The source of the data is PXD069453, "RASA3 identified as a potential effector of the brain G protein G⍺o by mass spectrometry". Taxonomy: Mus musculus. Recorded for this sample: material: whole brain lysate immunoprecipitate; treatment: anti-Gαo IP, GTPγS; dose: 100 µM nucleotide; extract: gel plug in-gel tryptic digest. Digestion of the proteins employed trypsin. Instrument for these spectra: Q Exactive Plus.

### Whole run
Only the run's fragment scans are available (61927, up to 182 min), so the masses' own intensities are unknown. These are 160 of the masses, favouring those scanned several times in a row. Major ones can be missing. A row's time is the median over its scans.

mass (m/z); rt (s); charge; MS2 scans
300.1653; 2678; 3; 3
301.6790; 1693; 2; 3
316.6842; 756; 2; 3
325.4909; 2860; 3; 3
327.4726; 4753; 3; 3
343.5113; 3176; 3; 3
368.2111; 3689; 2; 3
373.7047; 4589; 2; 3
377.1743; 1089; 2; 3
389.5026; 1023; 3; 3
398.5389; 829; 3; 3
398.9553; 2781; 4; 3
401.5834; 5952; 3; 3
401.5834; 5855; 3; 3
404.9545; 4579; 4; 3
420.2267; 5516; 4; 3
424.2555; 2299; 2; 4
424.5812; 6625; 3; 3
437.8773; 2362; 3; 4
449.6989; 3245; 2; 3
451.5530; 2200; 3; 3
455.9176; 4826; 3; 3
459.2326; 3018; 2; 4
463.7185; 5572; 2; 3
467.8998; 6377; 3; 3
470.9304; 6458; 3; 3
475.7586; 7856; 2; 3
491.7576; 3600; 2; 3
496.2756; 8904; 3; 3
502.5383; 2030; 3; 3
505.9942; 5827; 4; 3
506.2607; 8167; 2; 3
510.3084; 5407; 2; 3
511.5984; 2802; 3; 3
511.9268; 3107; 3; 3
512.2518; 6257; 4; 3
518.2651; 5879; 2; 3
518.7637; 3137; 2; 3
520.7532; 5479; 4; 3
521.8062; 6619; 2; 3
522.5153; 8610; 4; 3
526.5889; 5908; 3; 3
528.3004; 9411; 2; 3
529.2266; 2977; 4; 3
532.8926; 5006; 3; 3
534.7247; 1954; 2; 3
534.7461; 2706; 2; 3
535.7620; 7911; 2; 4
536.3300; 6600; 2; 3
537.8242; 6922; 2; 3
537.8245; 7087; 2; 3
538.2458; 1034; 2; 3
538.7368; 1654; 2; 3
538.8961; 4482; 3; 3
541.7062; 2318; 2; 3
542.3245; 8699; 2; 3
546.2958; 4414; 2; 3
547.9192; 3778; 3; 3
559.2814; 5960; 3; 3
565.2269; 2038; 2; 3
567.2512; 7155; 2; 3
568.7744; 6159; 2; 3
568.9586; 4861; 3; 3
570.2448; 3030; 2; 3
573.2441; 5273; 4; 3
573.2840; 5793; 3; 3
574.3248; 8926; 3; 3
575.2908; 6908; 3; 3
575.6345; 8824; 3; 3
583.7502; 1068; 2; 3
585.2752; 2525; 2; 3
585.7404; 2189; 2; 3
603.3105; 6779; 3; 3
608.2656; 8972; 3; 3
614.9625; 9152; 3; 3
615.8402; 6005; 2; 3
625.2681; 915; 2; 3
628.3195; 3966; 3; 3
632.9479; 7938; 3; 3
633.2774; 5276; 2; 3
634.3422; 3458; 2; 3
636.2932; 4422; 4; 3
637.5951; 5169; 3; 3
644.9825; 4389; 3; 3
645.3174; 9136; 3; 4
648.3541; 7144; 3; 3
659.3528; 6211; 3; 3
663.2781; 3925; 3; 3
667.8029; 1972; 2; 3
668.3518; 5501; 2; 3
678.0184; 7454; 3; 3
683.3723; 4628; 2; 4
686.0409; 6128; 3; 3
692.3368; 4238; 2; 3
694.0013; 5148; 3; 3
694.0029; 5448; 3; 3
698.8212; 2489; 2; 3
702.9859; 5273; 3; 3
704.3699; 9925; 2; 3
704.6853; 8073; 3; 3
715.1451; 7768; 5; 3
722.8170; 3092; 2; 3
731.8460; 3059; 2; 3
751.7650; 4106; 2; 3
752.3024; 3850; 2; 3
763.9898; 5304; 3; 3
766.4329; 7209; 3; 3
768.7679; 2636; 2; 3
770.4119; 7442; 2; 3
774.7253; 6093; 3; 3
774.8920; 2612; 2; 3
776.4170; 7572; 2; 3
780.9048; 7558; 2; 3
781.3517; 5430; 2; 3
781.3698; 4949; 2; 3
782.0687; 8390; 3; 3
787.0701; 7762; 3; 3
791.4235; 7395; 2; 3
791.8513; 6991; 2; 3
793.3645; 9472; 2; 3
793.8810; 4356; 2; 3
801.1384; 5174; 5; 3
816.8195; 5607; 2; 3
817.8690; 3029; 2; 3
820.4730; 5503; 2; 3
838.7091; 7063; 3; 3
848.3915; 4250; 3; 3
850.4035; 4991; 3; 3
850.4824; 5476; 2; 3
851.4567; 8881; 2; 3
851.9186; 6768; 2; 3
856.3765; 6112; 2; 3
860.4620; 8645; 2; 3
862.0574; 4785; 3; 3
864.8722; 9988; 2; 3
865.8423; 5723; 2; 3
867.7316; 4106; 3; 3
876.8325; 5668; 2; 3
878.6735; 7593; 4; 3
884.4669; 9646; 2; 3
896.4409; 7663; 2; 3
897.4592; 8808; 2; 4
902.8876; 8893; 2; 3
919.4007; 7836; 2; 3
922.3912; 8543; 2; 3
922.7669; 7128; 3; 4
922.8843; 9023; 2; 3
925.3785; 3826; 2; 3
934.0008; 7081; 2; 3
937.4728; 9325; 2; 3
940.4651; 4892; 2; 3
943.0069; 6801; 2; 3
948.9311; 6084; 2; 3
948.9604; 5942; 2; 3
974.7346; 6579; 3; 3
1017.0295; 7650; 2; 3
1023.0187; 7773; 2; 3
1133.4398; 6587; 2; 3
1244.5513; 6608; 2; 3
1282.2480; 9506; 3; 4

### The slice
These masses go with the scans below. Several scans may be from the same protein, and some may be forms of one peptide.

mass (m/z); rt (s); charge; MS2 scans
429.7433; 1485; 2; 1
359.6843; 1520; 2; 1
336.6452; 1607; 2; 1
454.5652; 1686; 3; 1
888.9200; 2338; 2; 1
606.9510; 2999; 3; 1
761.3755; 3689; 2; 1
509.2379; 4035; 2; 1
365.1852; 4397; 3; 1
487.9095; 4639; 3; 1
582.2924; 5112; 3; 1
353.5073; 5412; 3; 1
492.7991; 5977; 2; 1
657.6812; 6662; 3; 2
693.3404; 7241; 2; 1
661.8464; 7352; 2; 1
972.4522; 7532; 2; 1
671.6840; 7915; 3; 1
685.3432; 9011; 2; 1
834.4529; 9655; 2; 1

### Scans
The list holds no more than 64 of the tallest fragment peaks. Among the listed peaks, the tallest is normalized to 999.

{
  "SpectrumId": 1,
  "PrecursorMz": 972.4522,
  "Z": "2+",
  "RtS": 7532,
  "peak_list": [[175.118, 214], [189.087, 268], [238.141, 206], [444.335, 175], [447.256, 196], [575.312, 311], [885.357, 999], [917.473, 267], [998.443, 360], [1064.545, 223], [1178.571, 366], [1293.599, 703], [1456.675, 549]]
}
Matched peaks: y1 = 175.12, y5 = 575.31, y8 = 917.47, y9 = 1064.55, y10 = 1178.57, y11 = 1293.60, y12 = 1456.68, b2 = 189.09
ID: TSIDAYDNFDNISLAQ(+0.98)R (highly likely)

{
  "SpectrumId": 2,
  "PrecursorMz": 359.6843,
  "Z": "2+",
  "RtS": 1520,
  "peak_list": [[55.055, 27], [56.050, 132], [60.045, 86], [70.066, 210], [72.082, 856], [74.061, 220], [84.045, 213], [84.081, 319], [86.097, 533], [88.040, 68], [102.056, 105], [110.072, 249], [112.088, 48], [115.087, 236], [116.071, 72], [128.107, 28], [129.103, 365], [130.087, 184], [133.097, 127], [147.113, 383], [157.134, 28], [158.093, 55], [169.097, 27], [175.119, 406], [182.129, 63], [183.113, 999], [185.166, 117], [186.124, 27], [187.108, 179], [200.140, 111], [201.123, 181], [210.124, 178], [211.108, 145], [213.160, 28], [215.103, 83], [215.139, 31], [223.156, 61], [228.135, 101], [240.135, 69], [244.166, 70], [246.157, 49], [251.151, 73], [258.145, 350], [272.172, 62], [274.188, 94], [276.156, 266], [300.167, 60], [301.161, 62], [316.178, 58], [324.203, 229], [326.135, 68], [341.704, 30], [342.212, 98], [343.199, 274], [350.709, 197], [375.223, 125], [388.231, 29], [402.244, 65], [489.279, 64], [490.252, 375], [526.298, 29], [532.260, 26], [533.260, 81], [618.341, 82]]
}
Matched peaks: -
ID: unassigned

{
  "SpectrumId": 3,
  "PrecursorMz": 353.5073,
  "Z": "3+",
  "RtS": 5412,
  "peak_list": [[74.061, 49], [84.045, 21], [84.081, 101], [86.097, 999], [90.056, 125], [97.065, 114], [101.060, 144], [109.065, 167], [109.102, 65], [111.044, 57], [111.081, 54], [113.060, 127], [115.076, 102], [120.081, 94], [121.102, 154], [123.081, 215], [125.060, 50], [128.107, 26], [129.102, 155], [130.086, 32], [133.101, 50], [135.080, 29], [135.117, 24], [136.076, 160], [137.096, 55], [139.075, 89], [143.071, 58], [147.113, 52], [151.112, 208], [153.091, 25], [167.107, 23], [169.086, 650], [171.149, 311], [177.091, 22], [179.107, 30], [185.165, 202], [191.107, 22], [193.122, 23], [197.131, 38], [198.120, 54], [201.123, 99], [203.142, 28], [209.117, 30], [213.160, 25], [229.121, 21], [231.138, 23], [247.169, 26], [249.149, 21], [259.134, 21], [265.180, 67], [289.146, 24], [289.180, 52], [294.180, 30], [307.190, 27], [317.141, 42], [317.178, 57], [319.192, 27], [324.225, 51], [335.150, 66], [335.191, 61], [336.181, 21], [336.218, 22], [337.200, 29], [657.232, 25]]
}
Matched peaks: -
ID: unidentified

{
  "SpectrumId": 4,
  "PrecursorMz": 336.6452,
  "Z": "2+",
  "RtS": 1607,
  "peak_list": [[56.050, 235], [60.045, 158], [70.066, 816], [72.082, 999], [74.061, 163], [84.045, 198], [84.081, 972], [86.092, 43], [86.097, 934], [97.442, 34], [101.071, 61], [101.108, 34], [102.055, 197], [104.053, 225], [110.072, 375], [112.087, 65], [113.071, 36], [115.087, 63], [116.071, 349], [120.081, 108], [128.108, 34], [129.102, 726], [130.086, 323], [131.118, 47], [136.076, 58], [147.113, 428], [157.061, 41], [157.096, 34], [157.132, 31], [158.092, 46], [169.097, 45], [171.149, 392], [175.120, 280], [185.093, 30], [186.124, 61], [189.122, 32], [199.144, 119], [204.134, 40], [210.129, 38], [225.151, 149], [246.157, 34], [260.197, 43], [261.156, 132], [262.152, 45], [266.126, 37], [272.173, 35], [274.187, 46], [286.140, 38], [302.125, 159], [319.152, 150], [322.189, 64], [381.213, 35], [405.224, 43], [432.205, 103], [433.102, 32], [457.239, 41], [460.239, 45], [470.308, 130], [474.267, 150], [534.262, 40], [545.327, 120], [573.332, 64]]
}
Matched peaks: -
ID: no reliable match

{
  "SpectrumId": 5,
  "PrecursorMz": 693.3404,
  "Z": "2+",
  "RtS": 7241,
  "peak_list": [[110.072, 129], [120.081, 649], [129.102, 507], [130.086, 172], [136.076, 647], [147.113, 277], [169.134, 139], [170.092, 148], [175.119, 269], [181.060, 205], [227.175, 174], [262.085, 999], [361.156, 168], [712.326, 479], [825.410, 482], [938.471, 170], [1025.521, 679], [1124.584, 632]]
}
Matched peaks: y1 = 175.12, y6 = 712.33, y7 = 825.41, y9 = 1025.52, y10 = 1124.58, b2 = 262.09, b3 = 361.16, IL internal = 227.18, imm. F = 120.08
ID: NM(+15.99)VSILSSFESR (highly likely)

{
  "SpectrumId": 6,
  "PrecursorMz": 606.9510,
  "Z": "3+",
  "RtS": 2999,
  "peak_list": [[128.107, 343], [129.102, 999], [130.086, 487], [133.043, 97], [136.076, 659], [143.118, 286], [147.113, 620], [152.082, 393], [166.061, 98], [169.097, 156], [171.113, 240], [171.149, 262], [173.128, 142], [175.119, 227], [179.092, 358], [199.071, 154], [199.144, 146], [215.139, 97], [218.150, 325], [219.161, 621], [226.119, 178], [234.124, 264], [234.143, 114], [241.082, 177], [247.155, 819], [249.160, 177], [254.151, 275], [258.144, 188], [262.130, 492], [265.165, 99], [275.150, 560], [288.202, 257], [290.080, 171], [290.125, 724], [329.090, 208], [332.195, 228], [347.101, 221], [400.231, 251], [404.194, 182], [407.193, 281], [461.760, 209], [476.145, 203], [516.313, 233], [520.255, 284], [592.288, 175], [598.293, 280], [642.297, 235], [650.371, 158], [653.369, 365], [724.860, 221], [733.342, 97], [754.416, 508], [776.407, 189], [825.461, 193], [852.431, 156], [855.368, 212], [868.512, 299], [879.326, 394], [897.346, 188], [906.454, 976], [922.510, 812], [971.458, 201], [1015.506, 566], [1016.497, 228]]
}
Matched peaks: y1 = 147.11, y2 = 218.15, y5 = 516.31, y6 = 653.37, y7 = 754.42, y8 = 825.46, y9 = 922.51, y9^2 = 461.76, b7 = 897.35, y1-18 = 129.10, y1-17 = 130.09, b2-18 = 275.15, b3-18 = 404.19, b7-18 = 879.33, a1 = 128.11, a2 = 265.17, EGC(+57.02)-18 internal = 329.09, EGC(+57.02) internal = 347.10, EGC(+57.02)E internal = 476.15, PATHNA internal = 592.29, imm. C(cam) = 133.04
ID: (+42.01)-IHEGC(+57.02)EEPATHNALAK (less likely)

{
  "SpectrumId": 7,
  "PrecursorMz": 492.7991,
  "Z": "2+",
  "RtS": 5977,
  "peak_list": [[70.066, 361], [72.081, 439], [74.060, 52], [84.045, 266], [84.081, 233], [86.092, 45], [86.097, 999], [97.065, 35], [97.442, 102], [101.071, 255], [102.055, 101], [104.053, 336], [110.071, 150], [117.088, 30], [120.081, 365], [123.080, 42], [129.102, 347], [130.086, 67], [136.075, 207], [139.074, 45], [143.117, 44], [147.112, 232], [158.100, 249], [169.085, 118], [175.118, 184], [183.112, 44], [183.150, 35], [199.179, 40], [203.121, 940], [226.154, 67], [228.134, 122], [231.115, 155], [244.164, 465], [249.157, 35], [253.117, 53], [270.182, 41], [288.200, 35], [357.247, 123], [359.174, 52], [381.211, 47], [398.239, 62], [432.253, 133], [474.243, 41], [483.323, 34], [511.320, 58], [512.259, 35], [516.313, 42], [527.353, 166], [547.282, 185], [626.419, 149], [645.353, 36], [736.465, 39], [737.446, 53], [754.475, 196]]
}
Matched peaks: y1 = 147.11, y2 = 244.16, y3 = 357.25, y5 = 527.35, y6 = 626.42, y7 = 754.48, b2 = 231.12, b3 = 359.17, y1-18 = 129.10, y1-17 = 130.09, y2-18 = 226.15, y7-17 = 737.45, a2 = 203.12, VQ internal = 228.13, QVGL internal = 398.24, imm. P = 70.07, imm. V = 72.08, imm. Q-17 = 84.05, imm. K-17 = 84.08, imm. L/I = 86.10, imm. Q = 101.07, imm. M = 104.05
ID: MVQVGLLPK (almost certain)

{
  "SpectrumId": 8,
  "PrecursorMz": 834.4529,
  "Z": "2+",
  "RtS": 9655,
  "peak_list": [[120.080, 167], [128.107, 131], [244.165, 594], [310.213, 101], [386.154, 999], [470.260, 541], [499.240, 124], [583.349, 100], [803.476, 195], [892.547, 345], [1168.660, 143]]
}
Matched peaks: -
ID: unidentified

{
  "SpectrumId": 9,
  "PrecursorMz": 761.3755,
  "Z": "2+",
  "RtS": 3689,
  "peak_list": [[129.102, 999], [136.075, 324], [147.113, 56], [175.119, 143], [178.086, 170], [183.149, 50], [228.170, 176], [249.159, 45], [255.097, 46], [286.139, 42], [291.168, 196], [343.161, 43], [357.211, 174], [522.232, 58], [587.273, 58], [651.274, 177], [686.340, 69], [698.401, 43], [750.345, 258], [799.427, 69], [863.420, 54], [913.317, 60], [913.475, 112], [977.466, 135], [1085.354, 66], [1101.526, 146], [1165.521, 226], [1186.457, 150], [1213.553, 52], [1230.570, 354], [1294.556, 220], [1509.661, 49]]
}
Matched peaks: y1 = 175.12, y4 = 522.23, y5 = 651.27, y6 = 750.35, y7 = 863.42, y8 = 977.47, y10 = 1165.52, y11 = 1294.56, b2 = 228.17, b3 = 357.21, y5-64 = 587.27, y6-64 = 686.34, y7-64 = 799.43, y8-64 = 913.48, y10-64 = 1101.53, y11-64 = 1230.57
ID: VKEGMNIVEAM(+15.99)ER (almost certain)

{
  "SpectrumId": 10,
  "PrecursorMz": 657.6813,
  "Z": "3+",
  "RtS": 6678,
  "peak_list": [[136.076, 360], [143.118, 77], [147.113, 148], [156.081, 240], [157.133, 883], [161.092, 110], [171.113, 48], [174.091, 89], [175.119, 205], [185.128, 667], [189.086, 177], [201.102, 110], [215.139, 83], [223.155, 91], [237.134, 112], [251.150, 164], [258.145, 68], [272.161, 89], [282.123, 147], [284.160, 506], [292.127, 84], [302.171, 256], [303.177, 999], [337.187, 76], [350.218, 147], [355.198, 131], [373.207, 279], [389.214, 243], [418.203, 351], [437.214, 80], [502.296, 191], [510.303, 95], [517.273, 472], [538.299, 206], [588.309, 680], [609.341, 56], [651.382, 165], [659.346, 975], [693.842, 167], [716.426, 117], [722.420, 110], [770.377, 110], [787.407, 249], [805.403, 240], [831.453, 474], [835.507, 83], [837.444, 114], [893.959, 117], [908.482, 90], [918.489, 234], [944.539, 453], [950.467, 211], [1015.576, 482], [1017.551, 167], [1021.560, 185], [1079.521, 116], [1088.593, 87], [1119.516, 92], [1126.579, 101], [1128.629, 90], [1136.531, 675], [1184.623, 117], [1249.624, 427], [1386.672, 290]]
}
Matched peaks: y1 = 175.12, y3 = 303.18, y4 = 418.20, y5 = 517.27, y6 = 588.31, y7 = 659.35, y8 = 787.41, y9 = 950.47, y10 = 1079.52, y11 = 1136.53, y12 = 1249.62, y13 = 1386.67, y13^2 = 693.84, y17^2 = 893.96, b2 = 185.13, b3 = 272.16, b4 = 373.21, b7 = 722.42, b8 = 835.51, b10 = 1021.56, b11 = 1184.62, y8-17 = 770.38, y11-17 = 1119.52, b4-18 = 355.20, a2 = 157.13, LG-28 internal = 143.12, ST-28 internal = 161.09, LG internal = 171.11, ST internal = 189.09, TL internal = 215.14, HL-28 internal = 223.16, VH internal = 237.13, HL internal = 251.15, STL-18 internal = 284.16, YQ internal = 292.13, STL internal = 302.17, LVH internal = 350.22, HLGE internal = 437.21, imm. Y = 136.08
ID: LASTLVHLGEYQAAVDGAR (almost certain)

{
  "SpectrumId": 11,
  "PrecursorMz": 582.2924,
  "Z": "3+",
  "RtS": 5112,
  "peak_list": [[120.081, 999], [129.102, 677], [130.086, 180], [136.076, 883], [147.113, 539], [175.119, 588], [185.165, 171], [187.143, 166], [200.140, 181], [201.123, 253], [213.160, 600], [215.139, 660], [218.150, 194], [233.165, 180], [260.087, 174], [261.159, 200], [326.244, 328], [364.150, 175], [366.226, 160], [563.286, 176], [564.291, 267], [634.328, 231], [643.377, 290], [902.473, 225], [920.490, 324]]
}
Matched peaks: -
ID: not identified

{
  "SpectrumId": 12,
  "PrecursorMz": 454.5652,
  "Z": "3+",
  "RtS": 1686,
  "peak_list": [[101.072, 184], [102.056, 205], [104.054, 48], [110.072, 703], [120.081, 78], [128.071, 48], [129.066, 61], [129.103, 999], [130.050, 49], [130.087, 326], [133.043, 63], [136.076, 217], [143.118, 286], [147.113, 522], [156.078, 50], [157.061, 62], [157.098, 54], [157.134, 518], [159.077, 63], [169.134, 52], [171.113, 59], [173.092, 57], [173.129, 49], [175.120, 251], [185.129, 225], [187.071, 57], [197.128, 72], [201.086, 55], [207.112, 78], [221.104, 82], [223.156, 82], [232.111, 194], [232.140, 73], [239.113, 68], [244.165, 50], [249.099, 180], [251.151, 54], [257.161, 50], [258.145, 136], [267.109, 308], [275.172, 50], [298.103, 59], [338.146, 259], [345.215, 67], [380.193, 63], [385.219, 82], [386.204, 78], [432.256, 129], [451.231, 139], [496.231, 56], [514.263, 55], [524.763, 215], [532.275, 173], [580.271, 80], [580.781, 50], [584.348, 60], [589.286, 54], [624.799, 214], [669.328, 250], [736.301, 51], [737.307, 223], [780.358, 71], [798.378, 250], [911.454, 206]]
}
Matched peaks: y1 = 147.11, y2 = 275.17, y4 = 532.28, y5 = 669.33, y6 = 798.38, y7 = 911.45, y8^2 = 524.76, y9^2 = 589.29, y10^2 = 624.80, b2 = 185.13, b4 = 451.23, y1-18 = 129.10, y1-17 = 130.09, y2-18 = 257.16, y2-17 = 258.15, y3-18 = 385.22, y3-17 = 386.20, y4-18 = 514.26, y6-18 = 780.36, a2 = 157.13, AE-28 internal = 173.09, AE internal = 201.09, HI-28 internal = 223.16, EH-28 internal = 239.11, EH-18 internal = 249.10, HI internal = 251.15, EH internal = 267.11, AEH internal = 338.15, EHI internal = 380.19, imm. Q = 101.07, imm. E = 102.06, imm. H = 110.07
ID: LAEHIEHEQQK (almost certain)

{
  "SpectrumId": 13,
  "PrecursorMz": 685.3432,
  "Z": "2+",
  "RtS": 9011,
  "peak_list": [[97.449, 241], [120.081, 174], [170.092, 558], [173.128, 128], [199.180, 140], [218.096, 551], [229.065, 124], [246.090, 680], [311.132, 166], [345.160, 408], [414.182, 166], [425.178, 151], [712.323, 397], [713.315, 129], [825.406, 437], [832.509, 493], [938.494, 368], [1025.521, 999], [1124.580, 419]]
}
Compared with scan 5, this peptide measures about 15.99 Da lighter. The peaks in common include scan 5's y6, y7, y9 and y10. Shifted by that mass: that scan's b2 to 246.09, b3 to 345.16.
Matched peaks: y6 = 712.32, y7 = 825.41, y8 = 938.49, y9 = 1025.52, y10 = 1124.58, b2 = 246.09, b3 = 345.16, b2-17 = 229.07, b4-18 = 414.18, a2 = 218.10, imm. F = 120.08
ID: NMVSILSSFESR (highly likely)

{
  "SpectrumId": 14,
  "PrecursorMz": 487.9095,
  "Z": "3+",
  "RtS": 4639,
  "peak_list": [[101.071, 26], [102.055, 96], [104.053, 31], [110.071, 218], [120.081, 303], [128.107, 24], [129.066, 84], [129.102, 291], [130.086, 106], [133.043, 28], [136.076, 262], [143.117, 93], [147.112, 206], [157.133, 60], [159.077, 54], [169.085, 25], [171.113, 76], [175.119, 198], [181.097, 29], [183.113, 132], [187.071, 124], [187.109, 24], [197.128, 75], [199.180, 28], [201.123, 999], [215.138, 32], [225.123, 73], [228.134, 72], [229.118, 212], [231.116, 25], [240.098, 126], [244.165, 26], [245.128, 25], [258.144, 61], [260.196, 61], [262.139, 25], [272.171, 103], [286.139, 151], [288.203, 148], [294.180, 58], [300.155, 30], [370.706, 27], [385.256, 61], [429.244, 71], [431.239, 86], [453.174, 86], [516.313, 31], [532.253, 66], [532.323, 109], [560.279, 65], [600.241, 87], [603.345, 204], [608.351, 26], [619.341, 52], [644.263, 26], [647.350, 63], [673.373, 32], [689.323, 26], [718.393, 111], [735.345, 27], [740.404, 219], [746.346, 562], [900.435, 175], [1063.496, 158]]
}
Matched peaks: y1 = 175.12, y2 = 288.20, y4 = 516.31, y5 = 603.35, y6 = 740.40, y6^2 = 370.71, y7 = 900.44, y8 = 1063.50, y8^2 = 532.25, b2 = 229.12, b3 = 300.16, a2 = 201.12, AV-28 internal = 143.12, DA-28 internal = 159.08, AV internal = 171.11, DA internal = 187.07, SV internal = 187.11, DAV internal = 286.14, imm. E = 102.06, imm. H = 110.07, imm. C(cam) = 133.04, imm. Y = 136.08
ID: IDAVYC(+57.02)HSVELR (almost certain)

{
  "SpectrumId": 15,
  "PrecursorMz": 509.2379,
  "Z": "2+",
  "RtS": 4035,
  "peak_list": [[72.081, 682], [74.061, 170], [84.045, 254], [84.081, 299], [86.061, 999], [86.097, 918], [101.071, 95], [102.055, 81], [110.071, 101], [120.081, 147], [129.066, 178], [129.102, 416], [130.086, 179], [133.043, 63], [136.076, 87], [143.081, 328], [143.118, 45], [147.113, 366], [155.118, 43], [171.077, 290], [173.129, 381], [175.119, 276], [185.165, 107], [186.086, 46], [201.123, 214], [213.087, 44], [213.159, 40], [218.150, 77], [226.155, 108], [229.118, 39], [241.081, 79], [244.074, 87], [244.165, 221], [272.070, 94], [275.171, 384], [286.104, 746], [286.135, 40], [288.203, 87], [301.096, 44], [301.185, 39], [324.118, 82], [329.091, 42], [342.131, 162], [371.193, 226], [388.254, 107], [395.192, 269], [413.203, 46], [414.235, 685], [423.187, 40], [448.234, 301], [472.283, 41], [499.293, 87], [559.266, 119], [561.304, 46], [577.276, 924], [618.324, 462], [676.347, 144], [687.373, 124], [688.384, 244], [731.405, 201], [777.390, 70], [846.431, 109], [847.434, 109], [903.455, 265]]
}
Matched peaks: y1 = 175.12, y2 = 288.20, y3 = 448.23, y4 = 577.28, y5 = 676.35, y6 = 777.39, b2 = 241.08, b3 = 342.13, y4-18 = 559.27, b3-18 = 324.12, b4-18 = 423.19, a1 = 84.05, a2 = 213.09, imm. V = 72.08, imm. T = 74.06, imm. L/I = 86.10, imm. Q = 101.07, imm. E = 102.06, imm. C(cam) = 133.04
ID: (-17.03)-QETVEC(+57.02)LR (almost certain)

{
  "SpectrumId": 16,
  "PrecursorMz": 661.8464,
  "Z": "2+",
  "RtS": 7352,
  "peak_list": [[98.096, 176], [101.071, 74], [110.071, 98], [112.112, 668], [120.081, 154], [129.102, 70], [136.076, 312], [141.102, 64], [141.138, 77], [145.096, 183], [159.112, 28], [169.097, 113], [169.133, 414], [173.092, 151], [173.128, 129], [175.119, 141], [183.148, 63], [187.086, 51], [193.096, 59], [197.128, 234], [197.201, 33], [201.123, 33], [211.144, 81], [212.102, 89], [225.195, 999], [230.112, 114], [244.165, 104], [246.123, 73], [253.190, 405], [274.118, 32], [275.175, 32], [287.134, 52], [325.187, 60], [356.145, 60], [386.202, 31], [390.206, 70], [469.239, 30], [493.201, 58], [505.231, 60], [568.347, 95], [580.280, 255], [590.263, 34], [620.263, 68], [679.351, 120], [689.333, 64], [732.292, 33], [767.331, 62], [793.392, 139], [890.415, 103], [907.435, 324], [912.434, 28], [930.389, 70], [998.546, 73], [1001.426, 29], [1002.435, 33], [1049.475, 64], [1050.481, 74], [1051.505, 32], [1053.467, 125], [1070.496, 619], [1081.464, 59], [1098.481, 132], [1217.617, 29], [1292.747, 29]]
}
Matched peaks: y1 = 175.12, y5 = 580.28, y6 = 679.35, y7 = 793.39, y8 = 907.44, y9 = 1070.50, b2 = 253.19, y8-17 = 890.42, y9-17 = 1053.47, a1 = 112.11, a2 = 225.20, imm. F = 120.08, imm. Y = 136.08
ID: (+26.02)-LLYNNVSNFGR (more likely than not)

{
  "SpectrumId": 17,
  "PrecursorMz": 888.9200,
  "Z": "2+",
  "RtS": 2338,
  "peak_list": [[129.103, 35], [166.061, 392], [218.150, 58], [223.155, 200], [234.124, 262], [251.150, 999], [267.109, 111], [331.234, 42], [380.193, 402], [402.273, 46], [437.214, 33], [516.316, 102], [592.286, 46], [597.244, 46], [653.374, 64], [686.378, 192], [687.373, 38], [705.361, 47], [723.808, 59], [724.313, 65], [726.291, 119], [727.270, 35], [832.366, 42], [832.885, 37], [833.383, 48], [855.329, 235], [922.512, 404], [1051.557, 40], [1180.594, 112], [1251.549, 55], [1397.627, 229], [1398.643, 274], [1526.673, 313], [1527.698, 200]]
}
Matched peaks: y2 = 218.15, y3 = 331.23, y4 = 402.27, y5 = 516.32, y6 = 653.37, y9 = 922.51, y10 = 1051.56, y11 = 1180.59, y14 = 1526.67, b2 = 251.15, b3 = 380.19, b4 = 437.21, b5 = 597.24, b6 = 726.29, b7 = 855.33, b13^2 = 723.81, y1-18 = 129.10, a2 = 223.16, HE internal = 267.11, PATHNA internal = 592.29, b13^2 13C = 724.31
ID: IHEGC(+57.02)EEPATHNALAK (almost certain)

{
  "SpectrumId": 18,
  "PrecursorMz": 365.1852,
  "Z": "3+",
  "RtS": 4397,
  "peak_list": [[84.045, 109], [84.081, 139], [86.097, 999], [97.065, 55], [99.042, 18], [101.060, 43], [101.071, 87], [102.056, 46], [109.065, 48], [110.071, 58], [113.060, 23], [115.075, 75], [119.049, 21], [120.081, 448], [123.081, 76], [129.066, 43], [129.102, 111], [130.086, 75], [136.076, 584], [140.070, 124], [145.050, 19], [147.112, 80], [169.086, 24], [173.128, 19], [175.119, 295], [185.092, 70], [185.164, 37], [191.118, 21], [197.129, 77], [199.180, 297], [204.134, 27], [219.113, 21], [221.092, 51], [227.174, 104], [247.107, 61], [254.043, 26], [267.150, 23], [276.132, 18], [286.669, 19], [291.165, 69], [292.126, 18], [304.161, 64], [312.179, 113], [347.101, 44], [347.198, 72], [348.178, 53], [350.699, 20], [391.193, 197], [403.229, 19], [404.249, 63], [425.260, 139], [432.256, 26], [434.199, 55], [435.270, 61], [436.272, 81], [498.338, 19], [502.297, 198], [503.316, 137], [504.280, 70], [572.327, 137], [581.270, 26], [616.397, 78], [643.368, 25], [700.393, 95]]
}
Matched peaks: y1 = 175.12, y2 = 312.18, y3 = 425.26, y4 = 572.33, y4^2 = 286.67, y5 = 643.37, y6 = 700.39, y6^2 = 350.70, a1 = 102.06, GA-28 internal = 101.07, GA internal = 129.07, AF-28 internal = 191.12, AF internal = 219.11, YG internal = 221.09, GAF internal = 276.13, imm. E-18 = 84.05, imm. L/I = 86.10, imm. H = 110.07, imm. F = 120.08, imm. Y = 136.08
ID: ETYGAFLHR (almost certain)

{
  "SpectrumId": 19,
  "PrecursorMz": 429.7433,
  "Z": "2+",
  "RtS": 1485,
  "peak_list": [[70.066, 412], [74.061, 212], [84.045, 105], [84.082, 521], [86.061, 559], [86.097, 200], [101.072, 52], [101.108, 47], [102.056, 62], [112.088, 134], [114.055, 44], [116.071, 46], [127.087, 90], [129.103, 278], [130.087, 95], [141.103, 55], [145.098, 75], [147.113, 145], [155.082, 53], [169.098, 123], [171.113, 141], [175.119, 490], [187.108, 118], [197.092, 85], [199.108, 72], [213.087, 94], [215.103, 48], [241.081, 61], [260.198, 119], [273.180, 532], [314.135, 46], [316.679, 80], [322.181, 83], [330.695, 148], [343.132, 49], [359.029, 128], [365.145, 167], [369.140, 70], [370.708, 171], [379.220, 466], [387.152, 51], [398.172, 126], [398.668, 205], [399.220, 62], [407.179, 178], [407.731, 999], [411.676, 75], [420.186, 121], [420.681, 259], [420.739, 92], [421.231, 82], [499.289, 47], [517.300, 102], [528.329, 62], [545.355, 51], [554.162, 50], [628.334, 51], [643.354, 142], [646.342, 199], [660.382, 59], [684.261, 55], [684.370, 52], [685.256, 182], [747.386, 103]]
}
Matched peaks: y1 = 175.12, y4 = 545.36, y4^2 = 273.18, y5 = 660.38, y5^2 = 330.70, y6^2 = 379.22, b2 = 199.11, b3 = 314.14, b6 = 684.37, y4-17 = 528.33, y5-17 = 643.35, y5-17^2 = 322.18, y6-17^2 = 370.71, a1 = 74.06, a2 = 171.11, precursor-18^2 = 420.74, precursor-17^2 = 421.23, imm. P = 70.07, imm. L/I = 86.10, imm. R-17 = 112.09
ID: TPDTIRR (more likely than not)

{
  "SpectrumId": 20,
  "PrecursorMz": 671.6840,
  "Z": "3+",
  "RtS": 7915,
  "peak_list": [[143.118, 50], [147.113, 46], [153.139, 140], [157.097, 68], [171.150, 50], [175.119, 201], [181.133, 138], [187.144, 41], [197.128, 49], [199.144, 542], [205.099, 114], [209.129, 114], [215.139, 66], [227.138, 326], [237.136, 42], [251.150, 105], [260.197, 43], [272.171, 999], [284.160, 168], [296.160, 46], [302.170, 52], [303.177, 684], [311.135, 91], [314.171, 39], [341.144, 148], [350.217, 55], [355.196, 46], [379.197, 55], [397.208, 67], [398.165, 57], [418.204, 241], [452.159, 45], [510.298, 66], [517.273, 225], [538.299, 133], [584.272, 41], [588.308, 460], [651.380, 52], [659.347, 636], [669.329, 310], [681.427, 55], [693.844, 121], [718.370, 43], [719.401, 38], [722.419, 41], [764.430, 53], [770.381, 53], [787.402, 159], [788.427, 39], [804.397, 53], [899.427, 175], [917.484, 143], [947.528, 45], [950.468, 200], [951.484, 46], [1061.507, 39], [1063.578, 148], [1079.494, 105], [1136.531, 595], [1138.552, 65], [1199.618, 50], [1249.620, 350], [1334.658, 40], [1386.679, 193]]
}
Against scan 10, this peptide measures about 42.01 Da heavier. Recurring here: that scan's y6, y7, y8, y9, y11, y12, y13 and y13^2. Shifted by that mass: scan 10's b2 to 227.14, b3 to 314.17, b7 to 764.43, b10 to 1063.58.
Matched peaks: y1 = 175.12, y3 = 303.18, y4 = 418.20, y5 = 517.27, y6 = 588.31, y7 = 659.35, y8 = 787.40, y9 = 950.47, y11 = 1136.53, y12 = 1249.62, y13 = 1386.68, y13^2 = 693.84, b2 = 227.14, b3 = 314.17, b7 = 764.43, b10 = 1063.58, y8-17 = 770.38, y10-18 = 1061.51, b2-18 = 209.13, b3-18 = 296.16, b4-18 = 397.21, b5-18 = 510.30, a2 = 199.14, TL-28 internal = 187.14, TL-18 internal = 197.13, TL internal = 215.14, VH internal = 237.14, HL internal = 251.15, STL-18 internal = 284.16, STL internal = 302.17, LVH internal = 350.22
ID: (+42.01)-LASTLVHLGEYQAAVDGAR (more likely than not)

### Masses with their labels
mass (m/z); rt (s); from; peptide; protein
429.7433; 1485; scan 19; TPDTIRR (uncertain); Cltc, if the peptide is right
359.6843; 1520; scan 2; unassigned; -
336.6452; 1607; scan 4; unassigned; -
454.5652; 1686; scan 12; LAEHIEHEQQK; Nf1
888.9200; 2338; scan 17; IHEGC(+57.02)EEPATHNALAK; Cltc
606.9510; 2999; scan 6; (+42.01)-IHEGC(+57.02)EEPATHNALAK (only a guess); Cltc, if the peptide is right
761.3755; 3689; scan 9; VKEGMNIVEAM(+15.99)ER; Ppia
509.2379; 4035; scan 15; (-17.03)-QETVEC(+57.02)LR; Camk2g
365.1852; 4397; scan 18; ETYGAFLHR; Exoc7
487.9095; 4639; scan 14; IDAVYC(+57.02)HSVELR; Nf1
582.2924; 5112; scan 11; unassigned; -
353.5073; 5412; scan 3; unassigned; -
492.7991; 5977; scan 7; MVQVGLLPK; Kifap3
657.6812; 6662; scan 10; LASTLVHLGEYQAAVDGAR; Cltc
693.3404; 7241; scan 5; NM(+15.99)VSILSSFESR; Exoc7
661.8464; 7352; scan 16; (+26.02)-LLYNNVSNFGR (uncertain); Cltc, if the peptide is right
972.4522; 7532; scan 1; TSIDAYDNFDNISLAQ(+0.98)R; Cltc
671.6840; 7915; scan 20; (+42.01)-LASTLVHLGEYQAAVDGAR (uncertain); Cltc, if the peptide is right
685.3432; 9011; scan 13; NMVSILSSFESR; Exoc7
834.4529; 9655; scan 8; unassigned; -

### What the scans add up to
- Scans 1, 10 and 17: 3 peptides of Clathrin heavy chain 1 (Cltc, Q68FD5). These scans cover residues 866-881, 1227-1245 and 1482-1498 of its 1675 residues. Scans 6, 16, 19 and 20 may belong here too.
- Scans 5, 13 and 18: 2 peptides of Exocyst complex component 7 (Exoc7, O35250). These scans cover residues 41-52 and 656-664 of its 697 residues.
- Scans 12 and 14: 2 peptides of Neurofibromin (Nf1, Q04690). These scans cover residues 429-440 and 1717-1727 of its 2841 residues.